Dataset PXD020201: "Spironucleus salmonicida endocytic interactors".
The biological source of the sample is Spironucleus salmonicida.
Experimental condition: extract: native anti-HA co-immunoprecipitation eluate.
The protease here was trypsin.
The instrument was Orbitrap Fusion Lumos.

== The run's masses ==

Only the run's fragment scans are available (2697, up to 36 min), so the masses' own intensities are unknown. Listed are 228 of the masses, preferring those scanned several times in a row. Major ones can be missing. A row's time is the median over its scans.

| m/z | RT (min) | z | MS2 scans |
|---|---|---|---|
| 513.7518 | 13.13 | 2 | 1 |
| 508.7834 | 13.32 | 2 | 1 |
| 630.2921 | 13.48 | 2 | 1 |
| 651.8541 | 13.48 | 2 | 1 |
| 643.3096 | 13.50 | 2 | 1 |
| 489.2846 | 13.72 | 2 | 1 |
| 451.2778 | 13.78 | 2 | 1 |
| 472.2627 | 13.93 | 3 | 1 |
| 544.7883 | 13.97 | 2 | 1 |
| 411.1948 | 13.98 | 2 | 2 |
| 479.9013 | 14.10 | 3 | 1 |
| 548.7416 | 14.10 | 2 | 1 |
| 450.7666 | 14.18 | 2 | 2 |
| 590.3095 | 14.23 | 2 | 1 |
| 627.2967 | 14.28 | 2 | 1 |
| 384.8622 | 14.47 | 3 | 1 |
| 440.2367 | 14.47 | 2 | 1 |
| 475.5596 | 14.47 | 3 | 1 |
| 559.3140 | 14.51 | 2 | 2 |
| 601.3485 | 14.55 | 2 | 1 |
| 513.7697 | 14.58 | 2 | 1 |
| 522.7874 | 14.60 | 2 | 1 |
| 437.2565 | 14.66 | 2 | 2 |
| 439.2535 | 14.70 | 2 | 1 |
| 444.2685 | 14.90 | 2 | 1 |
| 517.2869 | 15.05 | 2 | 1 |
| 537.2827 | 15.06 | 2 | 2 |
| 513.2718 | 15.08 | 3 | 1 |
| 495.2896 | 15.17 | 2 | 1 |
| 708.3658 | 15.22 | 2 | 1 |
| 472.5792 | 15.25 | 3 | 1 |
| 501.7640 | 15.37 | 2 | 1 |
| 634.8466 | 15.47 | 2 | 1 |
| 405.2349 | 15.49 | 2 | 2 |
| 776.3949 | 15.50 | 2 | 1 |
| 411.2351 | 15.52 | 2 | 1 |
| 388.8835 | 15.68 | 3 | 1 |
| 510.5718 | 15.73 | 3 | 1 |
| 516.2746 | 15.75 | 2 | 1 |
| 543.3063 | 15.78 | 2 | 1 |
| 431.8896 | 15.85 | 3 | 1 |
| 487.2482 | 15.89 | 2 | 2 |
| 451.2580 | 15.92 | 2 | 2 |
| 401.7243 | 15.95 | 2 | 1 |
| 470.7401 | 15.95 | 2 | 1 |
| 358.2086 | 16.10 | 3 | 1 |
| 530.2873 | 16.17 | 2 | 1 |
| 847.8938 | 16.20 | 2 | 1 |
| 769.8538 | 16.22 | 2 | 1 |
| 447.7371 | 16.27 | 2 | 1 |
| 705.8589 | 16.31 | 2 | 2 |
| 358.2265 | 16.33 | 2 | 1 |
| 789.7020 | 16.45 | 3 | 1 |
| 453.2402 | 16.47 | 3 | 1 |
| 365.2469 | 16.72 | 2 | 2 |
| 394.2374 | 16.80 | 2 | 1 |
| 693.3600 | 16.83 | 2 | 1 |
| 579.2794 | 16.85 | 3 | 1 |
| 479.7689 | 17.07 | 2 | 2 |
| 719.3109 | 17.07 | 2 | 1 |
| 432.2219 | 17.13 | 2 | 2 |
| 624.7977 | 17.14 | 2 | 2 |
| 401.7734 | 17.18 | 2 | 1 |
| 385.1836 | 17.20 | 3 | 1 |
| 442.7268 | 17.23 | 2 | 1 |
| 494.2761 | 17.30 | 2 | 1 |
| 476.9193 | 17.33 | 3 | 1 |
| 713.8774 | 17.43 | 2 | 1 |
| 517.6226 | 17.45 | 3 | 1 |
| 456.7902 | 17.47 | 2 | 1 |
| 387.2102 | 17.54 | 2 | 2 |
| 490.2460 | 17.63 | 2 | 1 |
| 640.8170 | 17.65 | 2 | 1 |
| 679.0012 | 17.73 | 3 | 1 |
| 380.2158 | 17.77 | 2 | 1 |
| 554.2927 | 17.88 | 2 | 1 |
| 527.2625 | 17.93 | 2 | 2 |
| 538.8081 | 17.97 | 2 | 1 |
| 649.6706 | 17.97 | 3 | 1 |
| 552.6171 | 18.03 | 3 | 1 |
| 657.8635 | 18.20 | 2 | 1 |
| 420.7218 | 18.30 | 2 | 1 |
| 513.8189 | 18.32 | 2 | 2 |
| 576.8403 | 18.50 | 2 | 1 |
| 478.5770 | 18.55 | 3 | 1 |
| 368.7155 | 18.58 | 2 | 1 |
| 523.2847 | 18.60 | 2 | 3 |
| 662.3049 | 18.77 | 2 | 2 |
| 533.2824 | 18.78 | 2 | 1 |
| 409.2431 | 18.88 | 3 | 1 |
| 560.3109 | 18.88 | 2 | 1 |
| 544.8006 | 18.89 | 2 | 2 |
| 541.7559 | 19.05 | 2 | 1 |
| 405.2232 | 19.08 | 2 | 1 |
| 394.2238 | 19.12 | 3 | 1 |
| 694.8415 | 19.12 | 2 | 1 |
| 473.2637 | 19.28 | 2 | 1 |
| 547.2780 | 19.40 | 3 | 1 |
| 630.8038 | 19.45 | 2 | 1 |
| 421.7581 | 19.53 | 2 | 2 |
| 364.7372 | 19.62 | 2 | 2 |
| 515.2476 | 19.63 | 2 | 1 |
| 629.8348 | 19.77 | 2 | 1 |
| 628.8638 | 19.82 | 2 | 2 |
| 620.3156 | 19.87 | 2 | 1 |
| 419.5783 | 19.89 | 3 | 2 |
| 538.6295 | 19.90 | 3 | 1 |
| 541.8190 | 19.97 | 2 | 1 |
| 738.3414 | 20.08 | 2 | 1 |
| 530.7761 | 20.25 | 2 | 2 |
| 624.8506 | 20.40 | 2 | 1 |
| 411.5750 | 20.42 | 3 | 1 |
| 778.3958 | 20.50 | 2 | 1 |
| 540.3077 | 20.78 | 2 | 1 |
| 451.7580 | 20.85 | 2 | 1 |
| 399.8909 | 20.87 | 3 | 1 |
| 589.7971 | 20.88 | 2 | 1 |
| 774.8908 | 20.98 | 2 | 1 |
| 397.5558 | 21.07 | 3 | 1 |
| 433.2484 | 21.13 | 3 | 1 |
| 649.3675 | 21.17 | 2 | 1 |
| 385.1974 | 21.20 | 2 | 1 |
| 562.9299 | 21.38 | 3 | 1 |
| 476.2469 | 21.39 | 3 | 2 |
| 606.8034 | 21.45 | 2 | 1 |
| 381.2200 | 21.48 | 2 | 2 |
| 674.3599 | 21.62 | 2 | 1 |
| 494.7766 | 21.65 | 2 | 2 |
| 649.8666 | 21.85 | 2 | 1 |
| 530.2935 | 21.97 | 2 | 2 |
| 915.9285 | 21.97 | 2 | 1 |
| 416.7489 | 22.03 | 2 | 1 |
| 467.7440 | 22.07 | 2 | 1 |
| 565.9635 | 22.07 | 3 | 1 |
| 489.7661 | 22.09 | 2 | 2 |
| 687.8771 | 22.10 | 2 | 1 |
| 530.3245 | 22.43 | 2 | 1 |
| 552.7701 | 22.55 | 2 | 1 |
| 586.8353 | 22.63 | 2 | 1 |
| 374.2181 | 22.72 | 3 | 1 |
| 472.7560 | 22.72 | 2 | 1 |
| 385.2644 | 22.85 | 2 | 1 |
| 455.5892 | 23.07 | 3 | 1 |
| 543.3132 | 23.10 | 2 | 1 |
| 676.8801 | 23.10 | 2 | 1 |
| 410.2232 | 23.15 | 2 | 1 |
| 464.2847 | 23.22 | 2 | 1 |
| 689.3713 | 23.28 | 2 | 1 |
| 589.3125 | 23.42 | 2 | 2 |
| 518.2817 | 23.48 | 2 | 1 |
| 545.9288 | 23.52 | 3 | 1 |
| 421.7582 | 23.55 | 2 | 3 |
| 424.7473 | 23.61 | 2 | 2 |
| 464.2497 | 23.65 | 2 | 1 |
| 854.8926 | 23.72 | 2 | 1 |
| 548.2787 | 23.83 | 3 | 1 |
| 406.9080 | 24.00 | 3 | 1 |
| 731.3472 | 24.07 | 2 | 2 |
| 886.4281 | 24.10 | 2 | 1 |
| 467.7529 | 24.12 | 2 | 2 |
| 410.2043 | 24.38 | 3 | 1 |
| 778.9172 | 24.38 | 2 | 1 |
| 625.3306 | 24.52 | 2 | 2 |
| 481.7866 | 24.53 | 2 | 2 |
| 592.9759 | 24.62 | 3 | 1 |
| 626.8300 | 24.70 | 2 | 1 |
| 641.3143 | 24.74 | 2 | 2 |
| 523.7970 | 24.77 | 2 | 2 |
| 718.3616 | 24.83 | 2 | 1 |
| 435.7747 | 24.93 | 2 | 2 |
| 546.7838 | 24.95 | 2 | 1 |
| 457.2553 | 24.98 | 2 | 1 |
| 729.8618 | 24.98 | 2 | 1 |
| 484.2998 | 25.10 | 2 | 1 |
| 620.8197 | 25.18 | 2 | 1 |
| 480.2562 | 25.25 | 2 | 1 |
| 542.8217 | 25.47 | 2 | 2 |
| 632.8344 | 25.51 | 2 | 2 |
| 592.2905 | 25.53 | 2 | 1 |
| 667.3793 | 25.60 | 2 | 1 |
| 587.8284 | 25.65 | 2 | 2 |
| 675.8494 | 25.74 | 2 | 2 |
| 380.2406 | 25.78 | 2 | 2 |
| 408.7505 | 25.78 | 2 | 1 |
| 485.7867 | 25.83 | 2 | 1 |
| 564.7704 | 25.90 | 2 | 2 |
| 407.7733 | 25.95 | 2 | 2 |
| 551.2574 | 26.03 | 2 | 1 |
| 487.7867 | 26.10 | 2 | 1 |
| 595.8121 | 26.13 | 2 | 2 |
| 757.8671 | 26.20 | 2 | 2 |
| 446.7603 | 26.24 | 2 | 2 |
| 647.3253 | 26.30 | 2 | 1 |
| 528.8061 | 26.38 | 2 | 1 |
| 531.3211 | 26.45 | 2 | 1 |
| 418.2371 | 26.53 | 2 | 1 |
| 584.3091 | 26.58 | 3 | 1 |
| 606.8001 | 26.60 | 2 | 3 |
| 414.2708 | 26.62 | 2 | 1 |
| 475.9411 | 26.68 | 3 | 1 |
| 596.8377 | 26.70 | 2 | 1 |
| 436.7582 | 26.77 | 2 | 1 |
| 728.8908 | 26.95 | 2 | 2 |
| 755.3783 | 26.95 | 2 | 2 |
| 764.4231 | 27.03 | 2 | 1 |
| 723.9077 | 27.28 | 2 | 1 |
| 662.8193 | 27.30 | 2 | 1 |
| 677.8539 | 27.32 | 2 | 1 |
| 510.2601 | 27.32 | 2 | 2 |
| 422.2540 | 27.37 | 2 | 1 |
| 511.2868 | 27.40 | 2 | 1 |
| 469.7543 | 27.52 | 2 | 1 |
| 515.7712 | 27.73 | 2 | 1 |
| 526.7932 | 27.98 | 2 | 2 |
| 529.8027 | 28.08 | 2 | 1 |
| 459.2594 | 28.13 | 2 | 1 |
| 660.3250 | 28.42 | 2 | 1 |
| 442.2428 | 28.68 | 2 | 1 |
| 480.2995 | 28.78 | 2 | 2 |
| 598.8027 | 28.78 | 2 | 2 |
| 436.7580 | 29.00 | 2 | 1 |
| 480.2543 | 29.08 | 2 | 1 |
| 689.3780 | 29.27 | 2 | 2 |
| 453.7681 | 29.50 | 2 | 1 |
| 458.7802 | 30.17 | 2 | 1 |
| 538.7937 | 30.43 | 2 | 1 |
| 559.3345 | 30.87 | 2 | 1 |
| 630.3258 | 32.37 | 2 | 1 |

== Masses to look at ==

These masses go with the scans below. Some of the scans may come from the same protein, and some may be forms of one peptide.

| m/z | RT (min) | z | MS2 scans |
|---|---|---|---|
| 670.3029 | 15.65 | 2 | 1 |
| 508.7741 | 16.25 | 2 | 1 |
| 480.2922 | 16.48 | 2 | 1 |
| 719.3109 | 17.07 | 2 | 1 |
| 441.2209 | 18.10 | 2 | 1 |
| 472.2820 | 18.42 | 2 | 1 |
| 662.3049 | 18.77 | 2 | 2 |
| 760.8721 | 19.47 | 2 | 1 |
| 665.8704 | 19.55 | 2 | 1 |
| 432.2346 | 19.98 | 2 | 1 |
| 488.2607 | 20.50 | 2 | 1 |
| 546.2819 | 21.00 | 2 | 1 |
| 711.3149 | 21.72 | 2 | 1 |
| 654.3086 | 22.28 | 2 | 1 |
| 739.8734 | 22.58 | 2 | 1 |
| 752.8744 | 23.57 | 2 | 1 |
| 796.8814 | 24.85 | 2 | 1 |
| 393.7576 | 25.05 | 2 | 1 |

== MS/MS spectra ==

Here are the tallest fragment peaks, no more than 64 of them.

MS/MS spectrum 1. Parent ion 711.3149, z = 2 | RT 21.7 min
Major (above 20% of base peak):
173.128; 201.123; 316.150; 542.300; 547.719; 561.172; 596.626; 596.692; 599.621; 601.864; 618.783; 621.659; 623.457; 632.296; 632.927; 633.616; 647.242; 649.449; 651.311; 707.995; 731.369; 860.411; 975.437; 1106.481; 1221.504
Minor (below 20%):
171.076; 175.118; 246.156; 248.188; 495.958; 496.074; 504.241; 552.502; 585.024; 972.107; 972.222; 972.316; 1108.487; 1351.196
Assigned peaks: 175.118 [y1], 246.156 [y2], 504.241 [y4], 632.296 [y5], 731.369 [y6], 860.411 [y7], 975.437 [y8], 1106.481 [y9], 1221.504 [y10], 201.123 [b2], 316.150 [b3], 173.128 [a2]
Candidate: SIDMDEVQEEAR [99%]
Source protein: Sodium/potassium-transporting ATPase alpha chain (SS50377_16656, V6LS57)

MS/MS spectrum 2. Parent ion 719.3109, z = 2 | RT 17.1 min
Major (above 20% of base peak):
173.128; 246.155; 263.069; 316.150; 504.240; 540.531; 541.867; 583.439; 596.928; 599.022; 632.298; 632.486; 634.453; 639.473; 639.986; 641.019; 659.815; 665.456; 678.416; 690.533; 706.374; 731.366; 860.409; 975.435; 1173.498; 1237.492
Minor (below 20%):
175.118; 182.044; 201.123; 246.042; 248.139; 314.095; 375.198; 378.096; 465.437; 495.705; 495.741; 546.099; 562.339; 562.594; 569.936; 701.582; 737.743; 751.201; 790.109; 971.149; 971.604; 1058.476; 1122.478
Relative to scan 1, this peptide measures about 15.99 Da heavier. Shared peaks include that scan's b3, y1, y2, y4, y5, y6, y7 and y8. Shifted by that mass: that scan's y9 to 1122.478, y10 to 1237.492.
Assigned peaks: 175.118 [y1], 246.155 [y2], 375.198 [y3], 504.240 [y4], 632.298 [y5], 731.366 [y6], 860.409 [y7], 975.435 [y8], 1122.478 [y9], 1237.492 [y10], 201.123 [b2], 316.150 [b3], 1058.476 [y9-64], 1173.498 [y10-64], 173.128 [a2], 378.096 [internal-DM(ox)D]
Candidate: SIDM(ox)DEVQEEAR [99%]
Source protein: Sodium/potassium-transporting ATPase alpha chain (SS50377_16656, V6LS57)

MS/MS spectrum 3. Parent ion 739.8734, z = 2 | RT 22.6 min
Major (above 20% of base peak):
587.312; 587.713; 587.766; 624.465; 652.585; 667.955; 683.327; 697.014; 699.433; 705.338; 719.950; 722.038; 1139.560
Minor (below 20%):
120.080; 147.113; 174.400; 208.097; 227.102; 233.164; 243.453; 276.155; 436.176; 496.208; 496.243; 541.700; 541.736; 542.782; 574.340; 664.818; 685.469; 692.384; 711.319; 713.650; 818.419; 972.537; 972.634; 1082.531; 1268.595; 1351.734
Assigned peaks: 147.113 [y1], 276.155 [y2], 705.338 [y6], 818.419 [y7], 1082.531 [y9], 1139.560 [y10], 1268.595 [y11], 683.327 [y12^2]
Candidate: IPEGTYISNVEEK [99%]
Source protein: Ribosomal protein L2 (SS50377_15865, V6LKR5)

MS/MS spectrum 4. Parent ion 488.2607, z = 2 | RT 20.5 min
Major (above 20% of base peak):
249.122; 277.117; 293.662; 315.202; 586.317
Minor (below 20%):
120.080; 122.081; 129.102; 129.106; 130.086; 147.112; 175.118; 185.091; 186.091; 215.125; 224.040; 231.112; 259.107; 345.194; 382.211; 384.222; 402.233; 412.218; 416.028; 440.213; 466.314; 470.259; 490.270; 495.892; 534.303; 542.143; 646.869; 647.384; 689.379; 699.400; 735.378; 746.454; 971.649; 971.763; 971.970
Assigned peaks: 147.112 [y1], 315.202 [y3], 402.233 [y4], 586.317 [y6], 293.662 [y6^2], 699.400 [y7], 277.117 [b2], 129.102 [y1-18], 130.086 [y1-17], 384.222 [y4-18], 259.107 [b2-18], 249.122 [a2], 185.091 [internal-PS], 440.213 [internal-PSSPA], 120.080 [imm. F]
Candidate: EFIPSSPAK [99%]
Source protein: Sodium/potassium-transporting ATPase alpha chain (SS50377_16656, V6LS57)

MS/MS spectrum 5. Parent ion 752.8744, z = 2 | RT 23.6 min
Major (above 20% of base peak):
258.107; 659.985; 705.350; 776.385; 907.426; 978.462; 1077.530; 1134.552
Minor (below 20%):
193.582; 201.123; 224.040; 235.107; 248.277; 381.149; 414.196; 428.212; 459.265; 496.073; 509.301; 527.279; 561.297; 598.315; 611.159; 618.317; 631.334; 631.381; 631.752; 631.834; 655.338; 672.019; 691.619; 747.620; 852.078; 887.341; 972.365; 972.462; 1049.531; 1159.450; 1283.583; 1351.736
Assigned peaks: 561.297 [y5], 618.317 [y6], 705.350 [y7], 776.385 [y8], 907.426 [y9], 978.462 [y10], 1077.530 [y11], 1134.552 [y12], 258.107 [b3], 428.212 [b5], 527.279 [b6], 598.315 [b7]
Candidate: AADIGVAMASGSEVAR [99%]
Source protein: Sodium/potassium-transporting ATPase alpha chain (SS50377_16656, V6LS57)

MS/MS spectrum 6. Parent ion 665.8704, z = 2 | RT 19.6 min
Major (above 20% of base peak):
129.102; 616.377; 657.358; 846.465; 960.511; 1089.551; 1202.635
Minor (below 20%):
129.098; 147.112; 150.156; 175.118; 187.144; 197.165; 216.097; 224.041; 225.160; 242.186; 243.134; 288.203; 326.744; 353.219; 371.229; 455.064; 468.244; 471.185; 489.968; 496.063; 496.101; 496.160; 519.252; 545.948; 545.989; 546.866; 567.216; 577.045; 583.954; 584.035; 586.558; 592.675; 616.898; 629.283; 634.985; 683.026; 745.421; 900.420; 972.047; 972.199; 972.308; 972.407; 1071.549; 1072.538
Assigned peaks: 175.118 [y1], 288.203 [y2], 616.377 [y5], 745.421 [y6], 846.465 [y7], 960.511 [y8], 1089.551 [y9], 1202.635 [y10], 242.186 [b2], 371.229 [b3], 1071.549 [y9-18], 225.160 [b2-17], 353.219 [b3-18], 468.244 [b4-17], 657.358 [precursor-17^2], 216.097 [internal-NT], 243.134 [internal-IE]
Candidate: KIENTETNILR [99%]
Source protein: Sodium/potassium-transporting ATPase alpha chain (SS50377_16656, V6LS57)

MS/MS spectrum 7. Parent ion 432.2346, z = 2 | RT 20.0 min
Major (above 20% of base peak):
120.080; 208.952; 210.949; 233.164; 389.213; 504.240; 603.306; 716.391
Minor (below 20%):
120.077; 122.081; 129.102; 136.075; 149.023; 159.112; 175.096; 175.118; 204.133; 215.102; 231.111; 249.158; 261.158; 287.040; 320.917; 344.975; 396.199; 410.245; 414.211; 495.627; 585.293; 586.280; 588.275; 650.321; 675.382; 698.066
Assigned peaks: 204.133 [y2], 389.213 [y4], 504.240 [y5], 603.306 [y6], 716.391 [y7], 261.158 [b2], 129.102 [y1-18], 585.293 [y6-18], 586.280 [y6-17], 233.164 [a2], 215.102 [internal-VD], 120.080 [imm. F]
Candidate: FLVDGQGK [95%]
Source protein: Uncharacterized protein (SS50377_11577, V6LUJ0)

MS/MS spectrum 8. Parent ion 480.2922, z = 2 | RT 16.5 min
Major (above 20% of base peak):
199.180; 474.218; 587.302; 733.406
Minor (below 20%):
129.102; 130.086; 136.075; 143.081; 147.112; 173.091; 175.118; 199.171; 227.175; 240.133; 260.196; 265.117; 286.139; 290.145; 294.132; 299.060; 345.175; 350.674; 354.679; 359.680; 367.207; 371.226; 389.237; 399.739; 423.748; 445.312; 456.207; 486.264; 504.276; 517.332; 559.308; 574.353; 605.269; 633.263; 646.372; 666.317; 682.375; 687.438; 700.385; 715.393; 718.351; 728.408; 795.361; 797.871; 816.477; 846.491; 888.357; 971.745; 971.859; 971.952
Assigned peaks: 147.112 [y1], 260.196 [y2], 389.237 [y3], 517.332 [y4], 646.372 [y5], 733.406 [y6], 367.207 [y6^2], 846.491 [y7], 423.748 [y7^2], 227.175 [b2], 700.385 [b6], 129.102 [y1-18], 130.086 [y1-17], 371.226 [y3-18], 715.393 [y6-18], 682.375 [b6-18], 199.180 [a2], 345.175 [internal-SEK], 474.218 [internal-SEKE]
Candidate: LISEKEIK [99%]
Source protein: Sodium/potassium-transporting ATPase alpha chain (SS50377_16656, V6LS57)
Further peaks fit a co-eluting peptide: AAELEGKLK, 2+, precursor 479.78. Ions: 143.081 [b2], 445.312 [y4], 574.353 [y5], 687.438 [y6], 816.477 [y7]

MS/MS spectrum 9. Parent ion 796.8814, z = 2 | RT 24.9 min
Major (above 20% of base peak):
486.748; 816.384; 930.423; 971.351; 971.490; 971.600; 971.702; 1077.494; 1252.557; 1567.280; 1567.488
Assigned peaks: 816.384 [y8], 930.423 [y9], 1077.494 [y10]
Candidate: IDLSSFNGESEPAAR [60%]; else anything else [40%]
Source protein: Sodium/potassium-transporting ATPase alpha chain (SS50377_16656, V6LS57), if the peptide is right

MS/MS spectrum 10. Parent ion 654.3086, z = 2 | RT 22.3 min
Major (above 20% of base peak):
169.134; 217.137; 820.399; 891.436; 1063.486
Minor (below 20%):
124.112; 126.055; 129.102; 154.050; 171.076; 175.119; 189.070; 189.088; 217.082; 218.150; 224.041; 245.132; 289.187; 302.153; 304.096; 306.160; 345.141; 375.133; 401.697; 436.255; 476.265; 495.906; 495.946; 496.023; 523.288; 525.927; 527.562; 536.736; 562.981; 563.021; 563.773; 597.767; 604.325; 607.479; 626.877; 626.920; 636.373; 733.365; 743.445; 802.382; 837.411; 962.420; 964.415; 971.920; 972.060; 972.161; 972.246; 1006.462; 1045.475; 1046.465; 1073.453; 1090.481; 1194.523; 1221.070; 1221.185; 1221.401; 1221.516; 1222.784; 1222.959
Assigned peaks: 175.119 [y1], 306.160 [y2], 476.265 [y4], 604.325 [y5], 733.365 [y6], 820.399 [y7], 891.436 [y8], 1006.462 [y9], 1063.486 [y10], 1194.523 [y11], 597.767 [y11^2], 245.132 [b2], 302.153 [b3], 802.382 [y7-18], 401.697 [y7-18^2], 1045.475 [y10-18], 1046.465 [y10-17], 217.137 [a2], 189.070 [internal-MG], 189.088 [internal-SE-28], 217.082 [internal-SE], 304.096 [internal-MGD], 345.141 [internal-SEQ], 375.133 [internal-MGDA]
Candidate: LMGDASEQGIMR [99%]
Source protein: Sodium/potassium-transporting ATPase alpha chain (SS50377_16656, V6LS57)

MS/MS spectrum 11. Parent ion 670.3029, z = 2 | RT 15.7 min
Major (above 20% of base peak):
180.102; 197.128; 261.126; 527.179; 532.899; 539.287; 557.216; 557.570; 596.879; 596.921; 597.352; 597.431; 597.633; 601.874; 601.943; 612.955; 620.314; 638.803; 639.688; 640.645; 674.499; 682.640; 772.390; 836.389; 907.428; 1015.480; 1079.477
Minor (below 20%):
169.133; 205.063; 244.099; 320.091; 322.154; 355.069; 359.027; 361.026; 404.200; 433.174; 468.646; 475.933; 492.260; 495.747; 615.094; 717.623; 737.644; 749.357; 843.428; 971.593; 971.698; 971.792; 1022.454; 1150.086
Assigned peaks: 322.154 [y2], 492.260 [y4], 620.314 [y5], 749.357 [y6], 836.389 [y7], 907.428 [y8], 1022.454 [y9], 1079.477 [y10], 261.126 [b2], 433.174 [b4], 772.390 [y7-64], 843.428 [y8-64], 1015.480 [y10-64], 197.128 [b2-64], 320.091 [internal-M(ox)GD]
Candidate: LM(ox)GDASEQGIM(ox)R [99%]
Source protein: Sodium/potassium-transporting ATPase alpha chain (SS50377_16656, V6LS57)

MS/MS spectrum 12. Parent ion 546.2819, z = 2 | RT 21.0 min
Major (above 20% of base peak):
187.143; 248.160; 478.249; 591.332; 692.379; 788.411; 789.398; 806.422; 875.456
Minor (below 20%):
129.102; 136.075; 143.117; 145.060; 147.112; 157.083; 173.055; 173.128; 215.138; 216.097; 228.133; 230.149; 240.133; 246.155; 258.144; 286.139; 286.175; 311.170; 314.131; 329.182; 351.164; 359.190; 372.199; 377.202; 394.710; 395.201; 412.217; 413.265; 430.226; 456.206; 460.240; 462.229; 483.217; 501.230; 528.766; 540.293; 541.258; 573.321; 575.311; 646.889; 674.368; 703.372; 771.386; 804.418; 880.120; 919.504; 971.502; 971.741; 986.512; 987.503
Assigned peaks: 147.112 [y1], 248.160 [y2], 377.202 [y3], 478.249 [y4], 591.332 [y5], 692.379 [y6], 806.422 [y7], 919.504 [y8], 173.055 [b2], 286.139 [b3], 501.230 [b5], 129.102 [y1-18], 230.149 [y2-18], 359.190 [y3-18], 460.240 [y4-18], 573.321 [y5-18], 674.368 [y6-18], 788.411 [y7-18], 789.398 [y7-17], 394.710 [y7-18^2], 395.201 [y7-17^2], 483.217 [b5-18], 145.060 [a2], 258.144 [a3], 187.143 [internal-TL-28], 215.138 [internal-TL], 216.097 [internal-NT], 228.133 [internal-LN], 311.170 [internal-LNT-18], 329.182 [internal-LNT], 430.226 [internal-NTLT]
Candidate: DGLNTLTETK [99%]
Source protein: Sodium/potassium-transporting ATPase alpha chain (SS50377_16656, V6LS57)

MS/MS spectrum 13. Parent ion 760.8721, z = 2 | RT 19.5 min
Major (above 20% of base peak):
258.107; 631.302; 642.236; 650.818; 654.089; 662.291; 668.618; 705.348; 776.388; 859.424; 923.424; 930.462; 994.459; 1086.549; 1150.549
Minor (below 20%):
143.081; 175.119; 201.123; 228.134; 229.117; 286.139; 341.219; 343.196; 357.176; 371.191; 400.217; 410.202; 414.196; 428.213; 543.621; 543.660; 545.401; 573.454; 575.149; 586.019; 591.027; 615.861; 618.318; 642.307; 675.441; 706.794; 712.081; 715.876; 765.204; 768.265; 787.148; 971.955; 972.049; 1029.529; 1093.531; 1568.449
Relative to scan 5, the neutral mass is about 16.00 Da heavier. The peaks in common include that scan's b3, b5, y6, y7 and y8. Shifted by that mass: that scan's y9 to 923.424, y10 to 994.459, y11 to 1093.531, y12 to 1150.549.
Assigned peaks: 175.119 [y1], 618.318 [y6], 705.348 [y7], 776.388 [y8], 923.424 [y9], 994.459 [y10], 1093.531 [y11], 1150.549 [y12], 143.081 [b2], 258.107 [b3], 371.191 [b4], 428.213 [b5], 859.424 [y9-64], 930.462 [y10-64], 1029.529 [y11-64], 1086.549 [y12-64], 410.202 [b5-18], 343.196 [a4], 400.217 [a5], 228.134 [internal-GVA], 286.139 [internal-DIG], 341.219 [internal-IGVA], 357.176 [internal-ADIG]
Candidate: AADIGVAM(ox)ASGSEVAR [99%]
Source protein: Sodium/potassium-transporting ATPase alpha chain (SS50377_16656, V6LS57)

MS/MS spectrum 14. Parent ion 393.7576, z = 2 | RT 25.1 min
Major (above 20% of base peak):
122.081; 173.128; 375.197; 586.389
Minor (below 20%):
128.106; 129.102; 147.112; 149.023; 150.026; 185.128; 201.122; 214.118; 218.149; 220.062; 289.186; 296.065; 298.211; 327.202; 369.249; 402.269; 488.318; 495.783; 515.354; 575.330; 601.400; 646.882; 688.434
Assigned peaks: 147.112 [y1], 218.149 [y2], 289.186 [y3], 402.269 [y4], 515.354 [y5], 586.389 [y6], 201.122 [b2], 129.102 [y1-18], 173.128 [a2], 185.128 [internal-IA], 298.211 [internal-IAL], 369.249 [internal-ALLA]
Candidate: SIALLAAK [99%]
Source protein: Uncharacterized protein (SS50377_11577, V6LUJ0)

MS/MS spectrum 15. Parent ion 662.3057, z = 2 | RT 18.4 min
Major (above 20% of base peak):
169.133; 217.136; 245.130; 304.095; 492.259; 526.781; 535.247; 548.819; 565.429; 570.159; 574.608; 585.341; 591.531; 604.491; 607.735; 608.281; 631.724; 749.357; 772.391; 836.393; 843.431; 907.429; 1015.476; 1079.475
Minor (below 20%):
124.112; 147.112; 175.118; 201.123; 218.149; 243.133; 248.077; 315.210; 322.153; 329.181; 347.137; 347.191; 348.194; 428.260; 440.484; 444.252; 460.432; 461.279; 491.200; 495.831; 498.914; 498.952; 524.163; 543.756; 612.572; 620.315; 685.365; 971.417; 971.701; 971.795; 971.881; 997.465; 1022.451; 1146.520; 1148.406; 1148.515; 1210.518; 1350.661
Against scan 11, the neutral mass is about 15.99 Da lighter. The peaks in common include that scan's y2, y4, y5, y6, y7, y8, y9 and y10. Moved by the same mass: that scan's b2 to 245.130.
Assigned peaks: 175.118 [y1], 322.153 [y2], 492.259 [y4], 620.315 [y5], 749.357 [y6], 836.393 [y7], 907.429 [y8], 1022.451 [y9], 1079.475 [y10], 1210.518 [y11], 245.130 [b2], 428.260 [y4-64], 685.365 [y6-64], 772.391 [y7-64], 843.431 [y8-64], 1015.476 [y10-64], 1146.520 [y11-64], 217.136 [a2], 304.095 [internal-MGD]
Candidate: LMGDASEQGIM(ox)R [99%]
Source protein: Sodium/potassium-transporting ATPase alpha chain (SS50377_16656, V6LS57)

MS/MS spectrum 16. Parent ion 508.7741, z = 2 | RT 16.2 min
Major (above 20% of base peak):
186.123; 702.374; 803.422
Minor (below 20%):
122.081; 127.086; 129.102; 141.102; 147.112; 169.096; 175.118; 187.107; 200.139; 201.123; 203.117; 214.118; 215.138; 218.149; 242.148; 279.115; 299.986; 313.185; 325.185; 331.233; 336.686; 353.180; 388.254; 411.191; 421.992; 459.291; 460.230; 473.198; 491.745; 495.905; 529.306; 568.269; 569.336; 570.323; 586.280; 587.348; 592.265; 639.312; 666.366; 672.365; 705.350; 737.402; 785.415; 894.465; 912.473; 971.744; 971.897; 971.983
Assigned peaks: 147.112 [y1], 218.149 [y2], 331.233 [y3], 388.254 [y4], 459.291 [y5], 587.348 [y6], 702.374 [y7], 803.422 [y8], 214.118 [b2], 129.102 [y1-18], 200.139 [y2-18], 201.123 [y2-17], 570.323 [y6-17], 785.415 [y8-18], 186.123 [a2], 242.148 [internal-AGL], 313.185 [internal-AGLA]
Candidate: NVTDQAGLAK [99%]
Source protein: Sodium/potassium-transporting ATPase alpha chain (SS50377_16656, V6LS57)

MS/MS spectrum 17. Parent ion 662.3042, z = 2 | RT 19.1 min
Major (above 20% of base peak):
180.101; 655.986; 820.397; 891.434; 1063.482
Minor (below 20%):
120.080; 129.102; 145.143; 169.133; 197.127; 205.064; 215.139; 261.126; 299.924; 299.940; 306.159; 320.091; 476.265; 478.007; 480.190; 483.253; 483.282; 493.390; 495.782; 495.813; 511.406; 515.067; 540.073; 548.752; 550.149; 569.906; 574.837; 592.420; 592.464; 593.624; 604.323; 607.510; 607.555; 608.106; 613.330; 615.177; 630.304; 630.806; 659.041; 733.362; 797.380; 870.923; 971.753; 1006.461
Compared with scan 11, the neutral mass is about 16.00 Da lighter. Shared peaks include that scan's b2. Moved by the same mass: that scan's y2 to 306.159, y4 to 476.265, y5 to 604.323, y6 to 733.362, y7 to 820.397.
Assigned peaks: 306.159 [y2], 476.265 [y4], 604.323 [y5], 733.362 [y6], 820.397 [y7], 891.434 [y8], 1006.461 [y9], 1063.482 [y10], 261.126 [b2], 197.127 [b2-64], 630.304 [precursor-64^2], 320.091 [internal-M(ox)GD], 630.806 [precursor-64^2+i]
Candidate: LM(ox)GDASEQGIMR [99%]
Source protein: Sodium/potassium-transporting ATPase alpha chain (SS50377_16656, V6LS57)

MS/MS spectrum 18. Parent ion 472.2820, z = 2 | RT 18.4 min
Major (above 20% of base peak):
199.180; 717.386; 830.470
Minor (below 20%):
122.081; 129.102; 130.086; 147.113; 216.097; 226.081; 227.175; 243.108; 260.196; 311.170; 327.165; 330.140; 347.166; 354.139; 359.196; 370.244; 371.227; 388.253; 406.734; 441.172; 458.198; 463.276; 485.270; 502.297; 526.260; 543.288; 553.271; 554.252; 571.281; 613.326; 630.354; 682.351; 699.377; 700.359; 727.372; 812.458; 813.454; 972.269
Assigned peaks: 147.113 [y1], 260.196 [y2], 388.253 [y3], 502.297 [y4], 630.354 [y5], 717.386 [y6], 359.196 [y6^2], 830.470 [y7], 227.175 [b2], 129.102 [y1-18], 130.086 [y1-17], 370.244 [y3-18], 371.227 [y3-17], 485.270 [y4-17], 613.326 [y5-17], 699.377 [y6-18], 700.359 [y6-17], 812.458 [y7-18], 406.734 [y7-18^2], 199.180 [a2], 463.276 [precursor-18^2], 216.097 [internal-SQ], 243.108 [internal-QN], 330.140 [internal-SQN], 458.198 [internal-SQNQ]
Candidate: LLSQNQLK [80%]; else LLSQNQIK [15%]
Source protein: Sodium/potassium-transporting ATPase alpha chain (SS50377_16656, V6LS57)

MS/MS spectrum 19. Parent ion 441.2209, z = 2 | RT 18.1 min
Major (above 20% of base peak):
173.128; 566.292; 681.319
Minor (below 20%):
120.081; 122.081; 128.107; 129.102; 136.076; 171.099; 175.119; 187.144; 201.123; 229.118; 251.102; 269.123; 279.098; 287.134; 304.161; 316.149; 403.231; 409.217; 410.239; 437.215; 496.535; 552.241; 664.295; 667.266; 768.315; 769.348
Assigned peaks: 175.119 [y1], 304.161 [y2], 403.231 [y3], 566.292 [y4], 681.319 [y5], 201.123 [b2], 316.149 [b3], 287.134 [y2-17], 664.295 [y5-17], 173.128 [a2], 229.118 [internal-ID], 251.102 [internal-DY-28], 279.098 [internal-DY], 136.076 [imm. Y]
Candidate: SIDYVER [99%]
Source protein: Ribosomal protein L2 (SS50377_15865, V6LKR5)

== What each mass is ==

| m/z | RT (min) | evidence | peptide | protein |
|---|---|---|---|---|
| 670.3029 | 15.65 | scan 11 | LM(ox)GDASEQGIM(ox)R | Sodium/potassium-transporting ATPase alpha chain (V6LS57) |
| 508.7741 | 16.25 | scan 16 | NVTDQAGLAK | Sodium/potassium-transporting ATPase alpha chain (V6LS57) |
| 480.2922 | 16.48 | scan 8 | LISEKEIK | Sodium/potassium-transporting ATPase alpha chain (V6LS57) |
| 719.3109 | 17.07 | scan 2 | SIDM(ox)DEVQEEAR | Sodium/potassium-transporting ATPase alpha chain (V6LS57) |
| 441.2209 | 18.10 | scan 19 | SIDYVER | Ribosomal protein L2 (V6LKR5) |
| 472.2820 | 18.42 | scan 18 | LLSQNQLK (I or L uncertain) | Sodium/potassium-transporting ATPase alpha chain (V6LS57) |
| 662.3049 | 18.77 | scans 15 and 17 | LMGDASEQGIM(ox)R | Sodium/potassium-transporting ATPase alpha chain (V6LS57) |
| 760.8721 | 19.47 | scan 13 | AADIGVAM(ox)ASGSEVAR | Sodium/potassium-transporting ATPase alpha chain (V6LS57) |
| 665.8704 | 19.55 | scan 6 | KIENTETNILR | Sodium/potassium-transporting ATPase alpha chain (V6LS57) |
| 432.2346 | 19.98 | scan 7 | FLVDGQGK | Uncharacterized protein (V6LUJ0) |
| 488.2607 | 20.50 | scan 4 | EFIPSSPAK | Sodium/potassium-transporting ATPase alpha chain (V6LS57) |
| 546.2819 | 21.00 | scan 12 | DGLNTLTETK | Sodium/potassium-transporting ATPase alpha chain (V6LS57) |
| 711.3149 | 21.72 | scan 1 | SIDMDEVQEEAR | Sodium/potassium-transporting ATPase alpha chain (V6LS57) |
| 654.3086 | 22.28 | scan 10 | LMGDASEQGIMR | Sodium/potassium-transporting ATPase alpha chain (V6LS57) |
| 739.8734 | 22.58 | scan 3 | IPEGTYISNVEEK | Ribosomal protein L2 (V6LKR5) |
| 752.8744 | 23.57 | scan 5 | AADIGVAMASGSEVAR | Sodium/potassium-transporting ATPase alpha chain (V6LS57) |
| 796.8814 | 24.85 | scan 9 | IDLSSFNGESEPAAR (uncertain) | Sodium/potassium-transporting ATPase alpha chain (V6LS57), if the peptide is right |
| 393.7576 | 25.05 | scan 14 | SIALLAAK | Uncharacterized protein (V6LUJ0) |

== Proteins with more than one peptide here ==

- Scans 1, 2, 4, 5, 6, 8, 10, 11, 12, 13, 15, 16, 17 and 18: 9 peptides of Sodium/potassium-transporting ATPase alpha chain (SS50377_16656, V6LS57). These scans cover residues 32-43, 82-91, 211-218, 234-244, 451-462, 695-702, 710-718, 784-799 and 980-989 of its 1102 residues. Scan 9 may belong here too.
- Scans 3 and 19: 2 peptides of Ribosomal protein L2 (SS50377_15865, V6LKR5). These scans cover residues 30-36 and 106-118 of its 250 residues.
- Scans 7 and 14: 2 peptides of Uncharacterized protein (SS50377_11577, V6LUJ0). These scans cover residues 365-372 and 720-727 of its 904 residues.